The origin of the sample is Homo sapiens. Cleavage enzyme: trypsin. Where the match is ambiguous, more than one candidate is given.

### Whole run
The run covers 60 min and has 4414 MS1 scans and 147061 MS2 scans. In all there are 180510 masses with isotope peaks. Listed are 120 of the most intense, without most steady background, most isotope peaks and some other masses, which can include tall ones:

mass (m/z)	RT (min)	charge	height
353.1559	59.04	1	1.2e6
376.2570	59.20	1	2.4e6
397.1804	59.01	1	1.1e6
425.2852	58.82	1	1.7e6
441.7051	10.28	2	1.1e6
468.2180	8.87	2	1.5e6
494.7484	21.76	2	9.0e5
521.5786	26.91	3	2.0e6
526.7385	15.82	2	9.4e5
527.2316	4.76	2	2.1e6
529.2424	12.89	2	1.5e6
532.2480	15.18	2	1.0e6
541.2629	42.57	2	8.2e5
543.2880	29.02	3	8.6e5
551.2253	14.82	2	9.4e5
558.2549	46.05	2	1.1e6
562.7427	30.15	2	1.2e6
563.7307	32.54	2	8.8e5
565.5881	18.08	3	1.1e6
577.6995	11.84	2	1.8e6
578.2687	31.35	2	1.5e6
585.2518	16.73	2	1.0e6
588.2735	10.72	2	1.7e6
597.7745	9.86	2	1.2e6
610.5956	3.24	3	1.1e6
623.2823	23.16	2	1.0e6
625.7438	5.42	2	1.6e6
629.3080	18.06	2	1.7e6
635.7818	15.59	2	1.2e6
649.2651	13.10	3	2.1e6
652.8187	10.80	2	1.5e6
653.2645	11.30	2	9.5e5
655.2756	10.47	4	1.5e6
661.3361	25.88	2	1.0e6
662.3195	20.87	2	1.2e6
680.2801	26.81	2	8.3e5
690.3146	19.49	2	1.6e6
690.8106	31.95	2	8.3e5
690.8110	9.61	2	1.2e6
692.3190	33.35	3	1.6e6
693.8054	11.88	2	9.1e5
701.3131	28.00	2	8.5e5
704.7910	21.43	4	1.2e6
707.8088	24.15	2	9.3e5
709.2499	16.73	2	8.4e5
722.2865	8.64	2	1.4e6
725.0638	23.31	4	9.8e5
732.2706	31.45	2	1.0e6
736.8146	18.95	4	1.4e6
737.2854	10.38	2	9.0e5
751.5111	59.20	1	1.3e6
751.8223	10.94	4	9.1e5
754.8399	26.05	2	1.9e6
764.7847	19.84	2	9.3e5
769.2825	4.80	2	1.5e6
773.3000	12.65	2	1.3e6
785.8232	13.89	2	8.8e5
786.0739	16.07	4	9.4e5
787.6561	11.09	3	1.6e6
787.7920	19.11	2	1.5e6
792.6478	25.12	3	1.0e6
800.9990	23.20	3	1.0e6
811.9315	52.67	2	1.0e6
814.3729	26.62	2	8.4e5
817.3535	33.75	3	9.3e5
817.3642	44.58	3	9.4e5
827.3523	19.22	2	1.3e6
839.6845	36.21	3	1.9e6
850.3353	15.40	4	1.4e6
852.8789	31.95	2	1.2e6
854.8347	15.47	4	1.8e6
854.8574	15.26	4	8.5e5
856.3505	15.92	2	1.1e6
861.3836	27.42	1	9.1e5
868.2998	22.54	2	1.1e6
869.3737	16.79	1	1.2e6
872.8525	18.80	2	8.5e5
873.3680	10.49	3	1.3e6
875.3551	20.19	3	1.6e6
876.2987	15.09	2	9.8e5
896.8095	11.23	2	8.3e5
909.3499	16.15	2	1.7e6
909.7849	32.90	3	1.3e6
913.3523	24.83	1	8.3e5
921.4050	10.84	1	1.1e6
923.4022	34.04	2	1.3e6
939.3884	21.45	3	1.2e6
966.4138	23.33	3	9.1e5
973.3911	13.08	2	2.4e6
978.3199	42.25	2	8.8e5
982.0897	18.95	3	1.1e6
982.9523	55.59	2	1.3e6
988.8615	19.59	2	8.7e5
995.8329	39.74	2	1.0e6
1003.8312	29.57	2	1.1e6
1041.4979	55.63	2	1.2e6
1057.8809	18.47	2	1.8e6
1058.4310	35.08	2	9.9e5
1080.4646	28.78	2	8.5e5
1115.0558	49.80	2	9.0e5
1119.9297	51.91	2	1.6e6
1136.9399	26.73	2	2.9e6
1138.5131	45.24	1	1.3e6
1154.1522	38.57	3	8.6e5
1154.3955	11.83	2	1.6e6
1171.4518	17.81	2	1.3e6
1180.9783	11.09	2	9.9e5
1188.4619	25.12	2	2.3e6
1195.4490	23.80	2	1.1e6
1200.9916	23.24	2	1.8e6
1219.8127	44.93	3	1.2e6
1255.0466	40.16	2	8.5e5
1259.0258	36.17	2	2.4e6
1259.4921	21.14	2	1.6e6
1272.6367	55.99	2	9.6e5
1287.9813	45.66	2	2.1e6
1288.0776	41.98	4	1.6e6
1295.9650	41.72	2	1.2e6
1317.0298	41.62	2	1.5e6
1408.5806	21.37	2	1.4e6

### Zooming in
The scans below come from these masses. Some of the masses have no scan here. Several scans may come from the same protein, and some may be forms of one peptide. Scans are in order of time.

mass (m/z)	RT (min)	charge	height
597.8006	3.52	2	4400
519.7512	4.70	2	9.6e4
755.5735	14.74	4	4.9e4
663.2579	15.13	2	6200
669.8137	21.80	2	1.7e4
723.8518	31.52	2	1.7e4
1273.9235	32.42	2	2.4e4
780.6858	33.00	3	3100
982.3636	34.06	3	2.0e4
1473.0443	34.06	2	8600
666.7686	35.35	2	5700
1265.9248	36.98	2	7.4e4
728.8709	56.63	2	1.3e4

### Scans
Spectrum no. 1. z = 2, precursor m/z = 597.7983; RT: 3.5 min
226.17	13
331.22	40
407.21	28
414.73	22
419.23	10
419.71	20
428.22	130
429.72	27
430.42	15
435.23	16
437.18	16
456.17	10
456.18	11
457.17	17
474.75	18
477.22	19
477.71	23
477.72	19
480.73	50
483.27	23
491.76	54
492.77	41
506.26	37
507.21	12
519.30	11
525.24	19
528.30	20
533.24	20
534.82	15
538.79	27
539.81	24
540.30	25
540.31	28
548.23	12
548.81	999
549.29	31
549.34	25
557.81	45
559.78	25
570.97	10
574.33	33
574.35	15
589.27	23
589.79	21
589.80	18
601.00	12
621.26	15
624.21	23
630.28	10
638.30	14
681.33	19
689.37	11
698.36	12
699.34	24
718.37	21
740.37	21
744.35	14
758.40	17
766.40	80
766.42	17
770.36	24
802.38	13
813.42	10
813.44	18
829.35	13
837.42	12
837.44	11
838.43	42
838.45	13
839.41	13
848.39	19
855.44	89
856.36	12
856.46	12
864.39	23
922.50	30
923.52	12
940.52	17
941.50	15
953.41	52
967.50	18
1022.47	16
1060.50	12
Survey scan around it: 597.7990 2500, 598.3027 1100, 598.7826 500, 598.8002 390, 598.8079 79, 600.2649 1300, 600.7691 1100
Proposed sequence: LKPS[+79.9663]DKDRR
Probability correct: 99%
Source protein: Protein kinase C alpha type (PRKCA, P17252)
Peak labels: y2 (331.22), y4 (574.35), y5 (689.37), y6 (856.36), y7 (953.41), y7 2+ (477.22), b5 (621.26), b7 (864.39), y6-H3PO4 (758.40), y7-H3PO4 (855.44), y7-H3PO4 2+ (428.22), b7-H3PO4 (766.42), b8-H3PO4 (922.50), precursor-H3PO4 2+ (548.81), y7 2+ isotope (477.72)

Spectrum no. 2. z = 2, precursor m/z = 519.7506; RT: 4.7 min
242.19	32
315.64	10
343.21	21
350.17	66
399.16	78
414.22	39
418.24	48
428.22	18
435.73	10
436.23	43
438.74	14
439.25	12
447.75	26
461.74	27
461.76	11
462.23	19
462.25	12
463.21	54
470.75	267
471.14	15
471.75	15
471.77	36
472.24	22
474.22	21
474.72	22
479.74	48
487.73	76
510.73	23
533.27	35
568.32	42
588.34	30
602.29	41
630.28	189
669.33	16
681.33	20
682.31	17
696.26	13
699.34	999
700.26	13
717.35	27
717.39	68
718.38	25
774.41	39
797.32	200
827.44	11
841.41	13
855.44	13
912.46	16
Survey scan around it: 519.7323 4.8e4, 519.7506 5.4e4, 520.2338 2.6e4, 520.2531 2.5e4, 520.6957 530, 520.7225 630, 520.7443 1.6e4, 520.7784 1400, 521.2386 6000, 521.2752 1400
Relative to scan 1, this peptide measures about 156.10 Da lighter. Shifted by that mass, divided by the ion's charge: scan 1's y5 to 533.27 (y4 here), y6 to 700.26 (y5 here), y7 to 797.32 (y6 here), y7 2+ to 399.16 (y6 2+ here).
Proposed sequence: LKPS[+79.9663]DKDR
Probability correct: 99%
Source protein: Protein kinase C alpha type (PRKCA, P17252)
Peak labels: y3 (418.24), y4 (533.27), y5 (700.26), y6 (797.32), y6 2+ (399.16), y7 2+ (463.21), b2 (242.19), y5-H3PO4 (602.29), y6-H3PO4 (699.34), y6-H3PO4 2+ (350.17), y7-H3PO4 (827.44), y7-H3PO4 2+ (414.22)

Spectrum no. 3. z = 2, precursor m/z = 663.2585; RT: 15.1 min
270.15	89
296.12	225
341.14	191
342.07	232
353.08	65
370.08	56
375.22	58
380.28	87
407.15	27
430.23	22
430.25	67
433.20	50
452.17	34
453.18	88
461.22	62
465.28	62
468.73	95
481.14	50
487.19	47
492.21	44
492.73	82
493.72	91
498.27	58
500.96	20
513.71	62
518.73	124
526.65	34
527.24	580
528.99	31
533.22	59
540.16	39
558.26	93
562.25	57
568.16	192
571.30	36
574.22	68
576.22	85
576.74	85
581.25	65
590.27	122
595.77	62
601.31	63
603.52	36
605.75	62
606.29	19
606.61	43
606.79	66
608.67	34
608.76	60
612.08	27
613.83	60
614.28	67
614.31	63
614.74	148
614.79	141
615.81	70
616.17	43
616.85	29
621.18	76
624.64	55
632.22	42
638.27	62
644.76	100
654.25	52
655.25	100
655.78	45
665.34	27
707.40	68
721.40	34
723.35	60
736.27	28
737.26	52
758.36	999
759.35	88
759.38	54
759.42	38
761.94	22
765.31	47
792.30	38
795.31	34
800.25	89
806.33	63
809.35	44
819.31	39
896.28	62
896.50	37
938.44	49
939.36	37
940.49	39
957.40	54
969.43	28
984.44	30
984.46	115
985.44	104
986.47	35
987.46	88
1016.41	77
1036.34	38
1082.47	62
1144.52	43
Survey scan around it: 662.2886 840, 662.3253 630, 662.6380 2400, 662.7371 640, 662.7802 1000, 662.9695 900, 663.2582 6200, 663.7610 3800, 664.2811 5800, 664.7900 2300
Proposed sequence: SSS[+79.9663]PEPAC[+57.0215]GTPR
Probability correct: 95%
Source protein: UPF0500 protein C1orf216 (C1orf216, Q8TAB5)
Peak labels: y4 (430.25), y5 (590.27), y7 (758.36), y9 (984.46), y9 2+ (492.73), y10 2+ (576.22), b3 (342.07), b5 (568.16), b7 (736.27), b8 (896.28), y10-H3PO4 2+ (527.24), b4-H3PO4 (341.14), b7-H3PO4 (638.27), b10-H2O (1036.34), precursor-H3PO4 2+ (614.28), precursor-H2O 2+ (654.25)

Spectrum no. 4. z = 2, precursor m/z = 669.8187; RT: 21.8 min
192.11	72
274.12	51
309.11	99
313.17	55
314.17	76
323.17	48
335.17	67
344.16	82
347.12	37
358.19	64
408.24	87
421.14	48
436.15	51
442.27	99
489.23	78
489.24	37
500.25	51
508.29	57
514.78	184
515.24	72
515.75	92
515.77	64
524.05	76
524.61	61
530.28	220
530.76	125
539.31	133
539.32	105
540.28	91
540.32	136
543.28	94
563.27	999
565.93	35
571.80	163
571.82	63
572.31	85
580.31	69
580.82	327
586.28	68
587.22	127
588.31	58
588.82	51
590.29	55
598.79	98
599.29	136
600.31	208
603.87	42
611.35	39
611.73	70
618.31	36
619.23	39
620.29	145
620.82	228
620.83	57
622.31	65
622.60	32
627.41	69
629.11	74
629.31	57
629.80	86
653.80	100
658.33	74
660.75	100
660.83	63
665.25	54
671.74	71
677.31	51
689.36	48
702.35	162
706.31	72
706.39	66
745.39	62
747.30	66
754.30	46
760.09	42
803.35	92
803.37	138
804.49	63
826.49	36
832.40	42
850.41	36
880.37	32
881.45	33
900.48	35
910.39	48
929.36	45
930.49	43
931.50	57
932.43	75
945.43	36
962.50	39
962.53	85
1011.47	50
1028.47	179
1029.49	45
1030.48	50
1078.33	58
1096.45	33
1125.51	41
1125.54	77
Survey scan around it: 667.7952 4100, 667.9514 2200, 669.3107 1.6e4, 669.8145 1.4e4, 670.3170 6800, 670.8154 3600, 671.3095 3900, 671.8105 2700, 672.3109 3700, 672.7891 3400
Proposed sequence: AAAPPQPS[+79.9663]PPPTK
Probability correct: 99%
Source protein: Transcription initiation factor TFIID subunit 6 (TAF6, P49848)
Peak labels: y4 (442.27), y5 (539.32), y6 (706.31), y7 (803.37), y9 (1028.47), y10 (1125.54), y10 2+ (563.27), y11 2+ (598.79), y9-H3PO4 (930.49), y9-NH3 (1011.47), y11-NH3 2+ (590.29), b8-H3PO4 (702.35), b9-NH3 (880.37), precursor-H3PO4 2+ (620.83), precursor-H2O 2+ (660.83), int PPQ (323.17), int PPQPS[+79.9663] (587.22), y11 2+ isotope (599.29)

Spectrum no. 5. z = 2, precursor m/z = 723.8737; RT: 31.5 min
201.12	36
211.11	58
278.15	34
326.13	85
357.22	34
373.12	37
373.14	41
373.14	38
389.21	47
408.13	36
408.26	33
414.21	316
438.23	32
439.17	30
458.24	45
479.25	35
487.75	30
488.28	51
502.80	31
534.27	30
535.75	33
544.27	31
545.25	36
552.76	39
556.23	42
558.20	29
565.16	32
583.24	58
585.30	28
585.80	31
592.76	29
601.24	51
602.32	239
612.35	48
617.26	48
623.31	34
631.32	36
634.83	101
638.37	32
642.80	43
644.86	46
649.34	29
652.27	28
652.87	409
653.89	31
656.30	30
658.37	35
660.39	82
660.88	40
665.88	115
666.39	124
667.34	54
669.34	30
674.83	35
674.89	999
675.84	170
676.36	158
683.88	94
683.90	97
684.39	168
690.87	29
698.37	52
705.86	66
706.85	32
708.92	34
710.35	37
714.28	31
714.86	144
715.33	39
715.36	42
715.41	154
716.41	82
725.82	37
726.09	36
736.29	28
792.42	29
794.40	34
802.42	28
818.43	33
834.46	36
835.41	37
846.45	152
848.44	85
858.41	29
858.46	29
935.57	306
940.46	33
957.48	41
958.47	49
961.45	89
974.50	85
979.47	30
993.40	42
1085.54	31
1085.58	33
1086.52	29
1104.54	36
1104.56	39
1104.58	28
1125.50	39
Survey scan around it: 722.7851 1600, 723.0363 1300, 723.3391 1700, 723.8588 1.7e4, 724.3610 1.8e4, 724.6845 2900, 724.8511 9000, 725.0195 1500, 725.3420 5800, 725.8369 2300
Proposed sequence: RSTS[+79.9663]PIIGSPPVR
Probability correct: 80%
Source protein: Protein PAT1 homolog 1 (PATL1, Q86TB9), if the peptide is right
Peak labels: y6 (612.35), y9 (935.57), b7 (835.41), b9 (979.47), y10-NH3 (1085.54), y10-H3PO4 2+ (502.80), b4-H3PO4 (414.21), b9-H2O (961.45), precursor-H3PO4 2+ (674.89), precursor-H2O 2+ (714.86), precursor-NH3 2+ (715.36)

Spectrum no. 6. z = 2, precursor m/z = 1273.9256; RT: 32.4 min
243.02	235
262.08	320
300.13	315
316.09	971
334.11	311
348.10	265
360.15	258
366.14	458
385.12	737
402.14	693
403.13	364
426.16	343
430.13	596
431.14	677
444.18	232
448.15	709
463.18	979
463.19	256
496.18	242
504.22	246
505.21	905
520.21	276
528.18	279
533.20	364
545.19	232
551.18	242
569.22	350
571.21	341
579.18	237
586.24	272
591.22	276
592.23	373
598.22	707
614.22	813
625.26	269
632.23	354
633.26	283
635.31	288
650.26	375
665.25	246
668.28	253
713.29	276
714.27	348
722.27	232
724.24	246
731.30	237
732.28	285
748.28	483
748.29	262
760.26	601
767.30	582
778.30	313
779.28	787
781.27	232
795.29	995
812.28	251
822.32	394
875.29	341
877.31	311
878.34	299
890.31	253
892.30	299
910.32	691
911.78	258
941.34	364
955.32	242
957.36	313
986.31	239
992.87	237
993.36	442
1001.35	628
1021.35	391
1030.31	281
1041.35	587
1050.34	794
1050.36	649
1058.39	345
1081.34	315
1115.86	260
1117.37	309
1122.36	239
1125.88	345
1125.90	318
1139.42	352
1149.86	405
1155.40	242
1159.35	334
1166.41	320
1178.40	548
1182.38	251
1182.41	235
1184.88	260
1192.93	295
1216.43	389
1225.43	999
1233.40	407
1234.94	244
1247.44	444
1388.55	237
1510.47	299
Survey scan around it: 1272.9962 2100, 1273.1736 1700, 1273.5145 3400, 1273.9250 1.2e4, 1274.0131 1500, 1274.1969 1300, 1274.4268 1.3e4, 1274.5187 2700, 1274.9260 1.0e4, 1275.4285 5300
Proposed sequence: EGM[+15.9949]NPSYDEYADS[+79.9663]DEDQHDAY
Probability correct: 90%
Source protein: FACT complex subunit SSRP1 (SSRP1, Q08945)
Peak labels: y4 (505.21), y5 (633.26), y6 (748.29), y9 (1159.35), y17 2+ (1050.36), b3 (334.11), b4 (448.15), b6 (632.23), b7 (795.29), b8 (910.32), y11-H3PO4 (1247.44), y17-H3PO4 2+ (1001.35), y17-H2O 2+ (1041.35), y18-H3PO4 2+ (1058.39), b3-H2O (316.09), b4-H2O (430.13), b5-NH3 (528.18), b6-H2O (614.22), b7-CH4SO (731.30), b8-H2O (892.30), b9-H2O (1021.35), b18-H2O 2+ (1081.34), a7 (767.30), int PSYD (463.18), int DQHD (496.18)

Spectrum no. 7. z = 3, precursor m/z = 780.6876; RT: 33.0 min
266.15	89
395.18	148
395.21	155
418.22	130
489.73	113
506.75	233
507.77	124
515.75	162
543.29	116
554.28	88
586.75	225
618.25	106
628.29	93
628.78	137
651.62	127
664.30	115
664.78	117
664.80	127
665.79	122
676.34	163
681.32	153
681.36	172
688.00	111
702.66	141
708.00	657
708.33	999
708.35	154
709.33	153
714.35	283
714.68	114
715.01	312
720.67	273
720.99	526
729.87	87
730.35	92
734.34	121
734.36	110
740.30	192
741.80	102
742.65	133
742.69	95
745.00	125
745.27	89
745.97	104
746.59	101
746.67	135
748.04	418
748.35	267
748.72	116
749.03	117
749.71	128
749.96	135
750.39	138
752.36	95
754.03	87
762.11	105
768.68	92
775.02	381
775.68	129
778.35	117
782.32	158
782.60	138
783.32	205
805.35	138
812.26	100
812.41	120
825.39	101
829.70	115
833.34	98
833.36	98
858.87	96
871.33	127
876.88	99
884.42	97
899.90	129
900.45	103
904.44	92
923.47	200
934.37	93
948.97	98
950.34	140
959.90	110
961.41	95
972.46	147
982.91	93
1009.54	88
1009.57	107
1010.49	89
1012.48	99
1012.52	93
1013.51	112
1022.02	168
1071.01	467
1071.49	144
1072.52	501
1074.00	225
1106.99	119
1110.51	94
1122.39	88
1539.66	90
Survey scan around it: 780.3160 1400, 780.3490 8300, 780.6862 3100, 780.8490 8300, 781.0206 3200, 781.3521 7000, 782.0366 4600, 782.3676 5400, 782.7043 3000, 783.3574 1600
Proposed sequence: none found

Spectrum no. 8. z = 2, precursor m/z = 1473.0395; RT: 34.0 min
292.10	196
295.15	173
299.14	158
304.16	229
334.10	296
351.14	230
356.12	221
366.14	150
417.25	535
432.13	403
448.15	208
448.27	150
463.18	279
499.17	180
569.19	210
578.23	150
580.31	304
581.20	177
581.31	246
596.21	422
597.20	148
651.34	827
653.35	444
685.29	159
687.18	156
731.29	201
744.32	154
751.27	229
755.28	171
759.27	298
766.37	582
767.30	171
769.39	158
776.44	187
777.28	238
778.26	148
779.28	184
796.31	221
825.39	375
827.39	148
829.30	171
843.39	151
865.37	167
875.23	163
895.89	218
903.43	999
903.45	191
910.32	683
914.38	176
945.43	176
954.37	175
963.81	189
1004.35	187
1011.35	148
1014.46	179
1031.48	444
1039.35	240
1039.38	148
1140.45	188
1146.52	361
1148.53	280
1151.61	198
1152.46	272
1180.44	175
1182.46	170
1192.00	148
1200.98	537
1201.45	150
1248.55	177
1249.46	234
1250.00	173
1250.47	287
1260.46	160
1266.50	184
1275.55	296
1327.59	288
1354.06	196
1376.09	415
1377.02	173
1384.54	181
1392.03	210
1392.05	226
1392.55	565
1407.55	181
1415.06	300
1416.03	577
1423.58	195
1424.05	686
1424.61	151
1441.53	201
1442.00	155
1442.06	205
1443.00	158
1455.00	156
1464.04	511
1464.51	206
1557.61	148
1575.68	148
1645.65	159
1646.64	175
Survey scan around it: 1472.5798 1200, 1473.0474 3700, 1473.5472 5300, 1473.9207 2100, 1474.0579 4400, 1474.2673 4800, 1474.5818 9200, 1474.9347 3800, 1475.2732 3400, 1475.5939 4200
Against scan 6, this peptide measures about 398.23 Da heavier. Recurring here: that scan's b3, b4 and b8. Moved by the same mass, divided by the ion's charge: that scan's y4 to 903.43 (y7 here), y5 to 1031.48 (y8 here), y6 to 1146.52 (y9 here), y17 2+ to 1249.46 (y20 2+ here).
Proposed sequence: EGM[+15.9949]NPSYDEYADS[+79.9663]DEDQHDAYLER
Probability correct: 95%
Source protein: FACT complex subunit SSRP1 (SSRP1, Q08945)
Peak labels: y3 (417.25), y4 (580.31), y5 (651.34), y6 (766.37), y7 (903.43), y8 (1031.48), y9 (1146.52), y10 (1275.55), y12 (1557.61), y12 2+ (779.28), y20 2+ (1249.46), b3 (334.10), b4 (448.15), b8 (910.32), b9 (1039.38), y8-NH3 (1014.46), y14-H3PO4 (1645.65), b7-H2O (777.28), b7-NH3 (778.26), precursor-H3PO4 2+ (1424.05), precursor-H2O 2+ (1464.04), precursor-NH3 2+ (1464.51), int NPS (299.14), int PSYD (463.18), int PSYDEY (755.28), y14-H3PO4 isotope (1646.64)

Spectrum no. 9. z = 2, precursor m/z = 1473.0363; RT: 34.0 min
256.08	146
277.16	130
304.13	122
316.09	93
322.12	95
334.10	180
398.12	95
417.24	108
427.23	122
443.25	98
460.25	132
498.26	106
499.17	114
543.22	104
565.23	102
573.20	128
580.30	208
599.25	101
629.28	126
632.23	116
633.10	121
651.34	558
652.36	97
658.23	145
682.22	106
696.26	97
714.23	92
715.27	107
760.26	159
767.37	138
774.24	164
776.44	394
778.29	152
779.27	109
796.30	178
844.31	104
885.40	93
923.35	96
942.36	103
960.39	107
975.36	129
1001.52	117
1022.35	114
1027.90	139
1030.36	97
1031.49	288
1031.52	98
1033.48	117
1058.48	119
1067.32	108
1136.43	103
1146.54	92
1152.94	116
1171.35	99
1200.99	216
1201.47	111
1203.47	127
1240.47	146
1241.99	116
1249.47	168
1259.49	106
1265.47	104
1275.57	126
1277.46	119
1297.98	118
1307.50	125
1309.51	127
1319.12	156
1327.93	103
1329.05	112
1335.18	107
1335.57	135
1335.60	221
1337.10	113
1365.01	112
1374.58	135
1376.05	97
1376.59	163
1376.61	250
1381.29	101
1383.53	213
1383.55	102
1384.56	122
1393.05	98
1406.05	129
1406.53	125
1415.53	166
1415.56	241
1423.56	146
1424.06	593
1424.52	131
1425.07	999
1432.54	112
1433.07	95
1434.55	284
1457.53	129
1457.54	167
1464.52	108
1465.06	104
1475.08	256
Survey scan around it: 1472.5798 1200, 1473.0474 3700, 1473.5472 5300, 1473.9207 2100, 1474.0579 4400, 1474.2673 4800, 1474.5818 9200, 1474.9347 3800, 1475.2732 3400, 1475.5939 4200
Same precursor as scan 8 and at about the same time. Recurring here: scan 8's y3, y4, y5, y8, y9 and y20 2+.
Proposed sequence: EGM[+15.9949]NPSYDEYADS[+79.9663]DEDQHDAYLER
Probability correct: 50%
Other contenders: EGM[+15.9949]NPSY[+79.9663]DEYADSDEDQHDAYLER (20%); EGM[+15.9949]NPSYDEY[+79.9663]ADSDEDQHDAYLER (15%)
The fragments leave the site open.
Source protein: FACT complex subunit SSRP1 (SSRP1, Q08945)
Peak labels under the best match: y3 (417.24), y4 (580.30), y5 (651.34), y8 (1031.49), y9 (1146.54), y10 (1275.57), y20 2+ (1249.47), b6 (632.23), y20-H2O 2+ (1240.47), y21-NH3 2+ (1297.98), b3-H2O (316.09), b9-CH4SO (975.36), b9-NH3 (1022.35), b13-H3PO4 (1457.53), precursor-H3PO4 2+ (1424.06), precursor-NH3 2+ (1464.52)

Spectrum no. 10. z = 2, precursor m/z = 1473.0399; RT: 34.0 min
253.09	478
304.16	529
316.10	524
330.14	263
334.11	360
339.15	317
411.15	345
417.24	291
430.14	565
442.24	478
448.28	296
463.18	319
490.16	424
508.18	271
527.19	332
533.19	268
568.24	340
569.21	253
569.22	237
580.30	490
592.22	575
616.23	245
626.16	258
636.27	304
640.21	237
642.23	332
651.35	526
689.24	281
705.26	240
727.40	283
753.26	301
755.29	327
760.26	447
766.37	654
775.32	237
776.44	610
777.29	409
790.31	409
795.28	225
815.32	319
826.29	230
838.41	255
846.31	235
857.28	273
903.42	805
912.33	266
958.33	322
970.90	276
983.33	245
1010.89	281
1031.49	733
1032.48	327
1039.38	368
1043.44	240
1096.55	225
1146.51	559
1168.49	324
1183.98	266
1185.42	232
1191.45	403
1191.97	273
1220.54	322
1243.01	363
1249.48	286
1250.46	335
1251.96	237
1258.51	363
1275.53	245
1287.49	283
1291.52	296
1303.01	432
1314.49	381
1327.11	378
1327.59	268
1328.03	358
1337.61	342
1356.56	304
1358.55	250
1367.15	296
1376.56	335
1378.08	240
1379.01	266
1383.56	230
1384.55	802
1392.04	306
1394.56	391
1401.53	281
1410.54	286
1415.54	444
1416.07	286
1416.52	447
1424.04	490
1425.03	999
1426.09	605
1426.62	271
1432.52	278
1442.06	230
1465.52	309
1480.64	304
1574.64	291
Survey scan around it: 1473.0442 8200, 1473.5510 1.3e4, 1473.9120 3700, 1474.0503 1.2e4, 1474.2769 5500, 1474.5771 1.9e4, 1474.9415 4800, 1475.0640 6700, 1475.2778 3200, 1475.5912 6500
Same precursor as scan 8 and at about the same time. Recurring here: that scan's y3, y4, y5, y6, y7, y8, y9 and y20 2+.
Proposed sequence: EGM[+15.9949]NPSYDEYADS[+79.9663]DEDQHDAYLER
Probability correct: 95%
Source protein: FACT complex subunit SSRP1 (SSRP1, Q08945)
Peak labels: y2 (304.16), y3 (417.24), y4 (580.30), y5 (651.35), y6 (766.37), y7 (903.42), y8 (1031.49), y9 (1146.51), y20 2+ (1249.48), b3 (334.11), b9 (1039.38), y10-NH3 (1258.51), y13-H3PO4 (1574.64), b3-H2O (316.10), b4-H2O (430.14), b5-H2O (527.19), b6-CH4SO (568.24), b7-H2O (777.29), b10-NH3 (1185.42), precursor-H3PO4 2+ (1424.04), int PSYD (463.18), int PSYDE (592.22), int PSYDEY (755.29)

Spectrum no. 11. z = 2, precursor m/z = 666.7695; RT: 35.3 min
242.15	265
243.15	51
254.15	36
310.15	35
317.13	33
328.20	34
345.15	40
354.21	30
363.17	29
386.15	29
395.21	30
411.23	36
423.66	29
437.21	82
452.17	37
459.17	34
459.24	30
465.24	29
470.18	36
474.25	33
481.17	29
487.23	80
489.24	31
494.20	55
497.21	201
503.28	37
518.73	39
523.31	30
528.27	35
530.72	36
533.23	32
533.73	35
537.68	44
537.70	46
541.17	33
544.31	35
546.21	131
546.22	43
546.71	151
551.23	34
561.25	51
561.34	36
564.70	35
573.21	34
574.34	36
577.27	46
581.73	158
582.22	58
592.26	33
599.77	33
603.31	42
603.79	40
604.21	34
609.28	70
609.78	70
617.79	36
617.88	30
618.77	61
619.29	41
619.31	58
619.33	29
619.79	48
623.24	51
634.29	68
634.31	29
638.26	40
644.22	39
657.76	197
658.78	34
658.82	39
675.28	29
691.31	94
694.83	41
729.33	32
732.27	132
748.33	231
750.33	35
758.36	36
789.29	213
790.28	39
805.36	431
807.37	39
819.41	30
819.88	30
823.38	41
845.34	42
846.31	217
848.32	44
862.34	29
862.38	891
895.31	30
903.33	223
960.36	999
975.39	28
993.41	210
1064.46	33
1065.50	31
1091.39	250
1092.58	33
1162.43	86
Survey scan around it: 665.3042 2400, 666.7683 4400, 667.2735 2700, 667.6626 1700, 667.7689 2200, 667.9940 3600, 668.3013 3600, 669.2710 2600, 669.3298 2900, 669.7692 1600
Proposed sequence: GLAMGGGGGAS[+79.9663]FDR
Probability correct: 99%
Source protein: Heterogeneous nuclear ribonucleoprotein M (HNRNPM, P52272)
Peak labels: y3 (437.21), y4 (604.21), y6 (732.27), y7 (789.29), y8 (846.31), y8 2+ (423.66), y9 (903.33), y9 2+ (452.17), y10 (960.36), y11 (1091.39), y11 2+ (546.21), y12 (1162.43), y12 2+ (581.73), y13 2+ (638.26), b3 (242.15), b6 (487.23), b10 (729.33), y5-H3PO4 (577.27), y6-H3PO4 (634.29), y7-H3PO4 (691.31), y8-H3PO4 (748.33), y9-H3PO4 (805.36), y10-H3PO4 (862.38), y11-H3PO4 (993.41), y11-H3PO4 2+ (497.21), y11-NH3 2+ (537.68), y12-H3PO4 (1064.46), y12-NH3 2+ (573.21), a6 (459.24), precursor-H3PO4 2+ (617.79), precursor-H2O 2+ (657.76), int AMGG (317.13), y11 2+ isotope (546.71)

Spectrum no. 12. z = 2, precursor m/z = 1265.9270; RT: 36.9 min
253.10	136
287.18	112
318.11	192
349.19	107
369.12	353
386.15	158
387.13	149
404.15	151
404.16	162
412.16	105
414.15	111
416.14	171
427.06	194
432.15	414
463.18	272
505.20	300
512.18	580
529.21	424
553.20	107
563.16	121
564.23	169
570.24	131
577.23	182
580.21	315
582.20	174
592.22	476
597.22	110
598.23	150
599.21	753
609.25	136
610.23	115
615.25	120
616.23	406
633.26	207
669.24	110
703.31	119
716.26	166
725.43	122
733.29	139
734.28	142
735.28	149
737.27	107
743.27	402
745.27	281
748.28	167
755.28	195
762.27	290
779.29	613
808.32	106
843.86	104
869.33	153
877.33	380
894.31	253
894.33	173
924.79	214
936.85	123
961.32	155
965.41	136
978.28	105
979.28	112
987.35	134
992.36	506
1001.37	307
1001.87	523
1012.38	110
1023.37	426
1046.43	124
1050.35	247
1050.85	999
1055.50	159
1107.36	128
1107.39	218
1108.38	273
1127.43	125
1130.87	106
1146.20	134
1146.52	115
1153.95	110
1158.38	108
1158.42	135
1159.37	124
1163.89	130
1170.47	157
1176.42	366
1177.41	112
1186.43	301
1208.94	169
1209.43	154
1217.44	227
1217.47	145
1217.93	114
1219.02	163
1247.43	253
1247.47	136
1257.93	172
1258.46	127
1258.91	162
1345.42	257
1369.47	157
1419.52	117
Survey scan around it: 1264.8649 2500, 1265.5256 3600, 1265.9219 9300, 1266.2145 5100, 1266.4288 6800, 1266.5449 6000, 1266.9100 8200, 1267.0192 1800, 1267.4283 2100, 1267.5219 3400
Compared with scan 6, the neutral mass is about 16.00 Da lighter. The peaks in common include scan 6's y4, y5, y6, y9 and y17 2+. Shifted by that mass: scan 6's b3 to 318.11, b4 to 432.15, b6 to 616.23, b7 to 779.29, b8 to 894.33.
Proposed sequence: EGMNPSYDEYADS[+79.9663]DEDQHDAY
Probability correct: 99%
Source protein: FACT complex subunit SSRP1 (SSRP1, Q08945)
Peak labels: y4 (505.20), y5 (633.26), y6 (748.28), y7 (877.33), y8 (992.36), y9 (1159.37), y11 (1345.42), y17 2+ (1050.35), y18 2+ (1107.36), b3 (318.11), b4 (432.15), b5 (529.21), b6 (616.23), b7 (779.29), b8 (894.33), b9 (1023.37), b10 (1186.43), y5-H2O (615.25), y10-H3PO4 (1176.42), y11-H3PO4 (1247.43), y17-H3PO4 2+ (1001.37), y19-H2O 2+ (1163.89), b4-H2O (414.15), b5-NH3 (512.18), b6-H2O (598.23), b6-NH3 (599.21), b7-NH3 (762.27), b19-H2O 2+ (1130.87), int PSYD (463.18), int PSYDE (592.22), int PSYDEY (755.28), y17-H3PO4 2+ isotope (1001.87)

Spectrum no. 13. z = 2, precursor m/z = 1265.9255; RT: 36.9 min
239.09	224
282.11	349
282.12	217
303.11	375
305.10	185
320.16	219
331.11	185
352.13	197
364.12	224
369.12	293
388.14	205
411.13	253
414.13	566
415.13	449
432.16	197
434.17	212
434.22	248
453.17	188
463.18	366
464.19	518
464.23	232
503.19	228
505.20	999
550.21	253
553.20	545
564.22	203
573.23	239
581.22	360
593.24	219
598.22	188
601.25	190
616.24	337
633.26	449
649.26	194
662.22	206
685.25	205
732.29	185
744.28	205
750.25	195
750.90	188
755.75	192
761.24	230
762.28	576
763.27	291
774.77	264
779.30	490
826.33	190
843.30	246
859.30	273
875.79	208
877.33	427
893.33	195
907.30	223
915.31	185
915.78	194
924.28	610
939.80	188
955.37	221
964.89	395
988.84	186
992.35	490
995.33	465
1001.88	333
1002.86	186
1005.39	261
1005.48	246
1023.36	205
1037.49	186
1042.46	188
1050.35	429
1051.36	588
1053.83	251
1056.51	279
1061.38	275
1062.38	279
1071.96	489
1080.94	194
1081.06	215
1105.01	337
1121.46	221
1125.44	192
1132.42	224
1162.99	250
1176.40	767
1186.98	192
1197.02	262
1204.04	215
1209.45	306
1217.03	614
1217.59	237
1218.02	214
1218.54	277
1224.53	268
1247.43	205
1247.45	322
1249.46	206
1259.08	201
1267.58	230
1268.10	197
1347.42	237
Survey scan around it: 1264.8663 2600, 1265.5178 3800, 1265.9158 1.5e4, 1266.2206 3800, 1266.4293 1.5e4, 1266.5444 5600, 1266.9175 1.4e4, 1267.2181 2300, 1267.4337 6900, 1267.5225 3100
The same precursor as scan 12 and at about the same time. Shared peaks include that scan's b6, b7, b9, y4, y5, y7, y8 and y17 2+.
Proposed sequence: EGMNPSYDEYADS[+79.9663]DEDQHDAY
Probability correct: 80%
Source protein: FACT complex subunit SSRP1 (SSRP1, Q08945), if the peptide is right
Peak labels: y4 (505.20), y5 (633.26), y7 (877.33), y8 (992.35), y17 2+ (1050.35), b6 (616.24), b7 (779.30), b9 (1023.36), y9-H3PO4 (1061.38), y10-H3PO4 (1176.40), y11-H3PO4 (1247.45), b4-NH3 (415.13), b7-NH3 (762.28), int GMN (303.11), int PSYD (463.18), y9-H3PO4 isotope (1062.38)

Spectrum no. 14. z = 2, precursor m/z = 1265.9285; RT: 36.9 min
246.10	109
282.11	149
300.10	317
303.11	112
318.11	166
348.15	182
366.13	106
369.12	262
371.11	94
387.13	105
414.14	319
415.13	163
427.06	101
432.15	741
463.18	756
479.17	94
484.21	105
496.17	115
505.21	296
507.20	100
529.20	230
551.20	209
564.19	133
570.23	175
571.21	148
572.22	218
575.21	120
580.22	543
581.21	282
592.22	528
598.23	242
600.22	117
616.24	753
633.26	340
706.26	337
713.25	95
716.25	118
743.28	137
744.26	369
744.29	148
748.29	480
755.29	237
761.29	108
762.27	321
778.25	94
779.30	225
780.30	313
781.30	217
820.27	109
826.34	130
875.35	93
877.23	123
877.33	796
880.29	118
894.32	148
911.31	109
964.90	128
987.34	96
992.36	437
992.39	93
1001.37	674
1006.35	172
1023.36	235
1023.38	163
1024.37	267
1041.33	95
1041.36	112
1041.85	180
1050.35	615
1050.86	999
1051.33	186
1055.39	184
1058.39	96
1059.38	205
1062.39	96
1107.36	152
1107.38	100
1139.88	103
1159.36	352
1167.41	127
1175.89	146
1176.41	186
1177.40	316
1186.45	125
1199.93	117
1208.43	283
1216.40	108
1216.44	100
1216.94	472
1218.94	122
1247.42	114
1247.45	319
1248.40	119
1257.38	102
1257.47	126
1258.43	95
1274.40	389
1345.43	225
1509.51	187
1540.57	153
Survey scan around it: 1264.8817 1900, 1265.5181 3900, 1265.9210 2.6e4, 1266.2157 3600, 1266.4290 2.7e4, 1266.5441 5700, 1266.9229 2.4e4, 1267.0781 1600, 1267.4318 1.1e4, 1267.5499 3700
The same precursor as scan 12 and at about the same time. Recurring here: scan 12's y5, y6, y7, y8, y9, y11, y17 2+ and y18 2+.
Proposed sequence: EGMNPSYDEYADS[+79.9663]DEDQHDAY
Probability correct: 99%
Source protein: FACT complex subunit SSRP1 (SSRP1, Q08945)
Peak labels: y4 (505.21), y5 (633.26), y6 (748.29), y7 (877.33), y8 (992.36), y9 (1159.36), y10 (1274.40), y11 (1345.43), y17 2+ (1050.35), y18 2+ (1107.38), b3 (318.11), b4 (432.15), b5 (529.20), b6 (616.24), b7 (779.30), b8 (894.32), b9 (1023.38), b10 (1186.45), b11 (1257.47), b19 2+ (1139.88), y10-H3PO4 (1176.41), y10-NH3 (1257.38), y11-H3PO4 (1247.45), y17-H3PO4 2+ (1001.37), y17-H2O 2+ (1041.36), y17-NH3 2+ (1041.85), y18-H3PO4 2+ (1058.39), b3-H2O (300.10), b4-H2O (414.14), b4-NH3 (415.13), b6-H2O (598.23), b7-H2O (761.29), b7-NH3 (762.27), b9-NH3 (1006.35), precursor-H3PO4 2+ (1216.94), int PSY (348.15), int SYD (366.13), int PSYD (463.18), int DEYA (479.17), int PSYDE (592.22), int PSYDEY (755.29), y17 2+ isotope (1050.86)

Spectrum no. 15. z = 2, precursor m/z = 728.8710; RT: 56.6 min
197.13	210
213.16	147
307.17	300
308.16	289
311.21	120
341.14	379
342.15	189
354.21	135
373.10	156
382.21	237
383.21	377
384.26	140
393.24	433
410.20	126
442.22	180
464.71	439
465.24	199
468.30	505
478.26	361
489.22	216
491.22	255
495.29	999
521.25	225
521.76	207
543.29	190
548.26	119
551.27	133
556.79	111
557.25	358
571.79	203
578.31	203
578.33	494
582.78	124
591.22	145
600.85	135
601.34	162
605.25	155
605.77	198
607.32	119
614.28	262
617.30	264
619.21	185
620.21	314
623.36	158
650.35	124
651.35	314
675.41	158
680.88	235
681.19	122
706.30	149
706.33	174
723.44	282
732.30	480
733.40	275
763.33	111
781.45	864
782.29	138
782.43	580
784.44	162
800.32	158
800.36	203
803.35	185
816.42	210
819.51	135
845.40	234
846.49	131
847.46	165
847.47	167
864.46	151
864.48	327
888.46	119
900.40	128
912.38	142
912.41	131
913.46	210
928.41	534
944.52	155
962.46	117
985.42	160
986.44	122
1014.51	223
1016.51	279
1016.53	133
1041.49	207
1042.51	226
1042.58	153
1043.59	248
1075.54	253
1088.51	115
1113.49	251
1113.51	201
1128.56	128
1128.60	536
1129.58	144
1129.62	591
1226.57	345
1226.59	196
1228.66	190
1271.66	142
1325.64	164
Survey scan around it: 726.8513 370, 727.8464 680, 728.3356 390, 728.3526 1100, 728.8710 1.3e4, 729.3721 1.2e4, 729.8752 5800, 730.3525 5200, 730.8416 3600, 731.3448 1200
Proposed sequence: GQPVLT[+79.9663]PPDQLVI
Probability correct: 99%
Source protein: Protein kinase C alpha type (PRKCA, P17252)
Peak labels: y7 (781.45), y8 (962.46), y9 (1075.54), y11 (1271.66), b4 (382.21), b5 (495.29), b10 (1113.49), b11 (1226.59), b12 (1325.64), y2-H2O (213.16), y8-H3PO4 (864.48), b5-NH3 (478.26), b6-H3PO4 (578.33), b11-H3PO4 (1128.60), a4 (354.21), int PVLT[+79.9663] (491.22), int PPDQLV (650.35)

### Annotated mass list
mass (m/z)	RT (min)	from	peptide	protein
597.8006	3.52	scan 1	LKPS[+79.9663]DKDRR	PRKCA
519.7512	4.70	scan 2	LKPS[+79.9663]DKDR	PRKCA
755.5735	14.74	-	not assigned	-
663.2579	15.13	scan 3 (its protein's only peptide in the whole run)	SSS[+79.9663]PEPAC[+57.0215]GTPR	C1orf216 (rests on one peptide)
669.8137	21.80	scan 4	AAAPPQPS[+79.9663]PPPTK	TAF6
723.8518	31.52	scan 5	RSTS[+79.9663]PIIGSPPVR (uncertain)	PATL1, if the peptide is right
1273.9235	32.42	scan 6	EGM[+15.9949]NPSYDEYADS[+79.9663]DEDQHDAY	SSRP1
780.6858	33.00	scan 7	not assigned	-
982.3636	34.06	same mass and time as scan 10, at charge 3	EGM[+15.9949]NPSYDEYADS[+79.9663]DEDQHDAYLER	SSRP1
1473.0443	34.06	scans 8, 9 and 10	EGM[+15.9949]NPSYDEYADS[+79.9663]DEDQHDAYLER	SSRP1
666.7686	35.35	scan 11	GLAMGGGGGAS[+79.9663]FDR	HNRNPM
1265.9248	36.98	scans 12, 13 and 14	EGMNPSYDEYADS[+79.9663]DEDQHDAY	SSRP1
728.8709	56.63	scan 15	GQPVLT[+79.9663]PPDQLVI	PRKCA

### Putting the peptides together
- Scans 1, 2 and 15: 3 peptides of Protein kinase C alpha type (PRKCA, P17252). These scans cover residues 231-239 and 633-645 of its 672 residues.
- Scans 6, 8, 9, 10, 12 and 14: 2 peptides of FACT complex subunit SSRP1 (SSRP1, Q08945). These scans cover residues 432-455 of its 709 residues. Scan 13 may belong here too.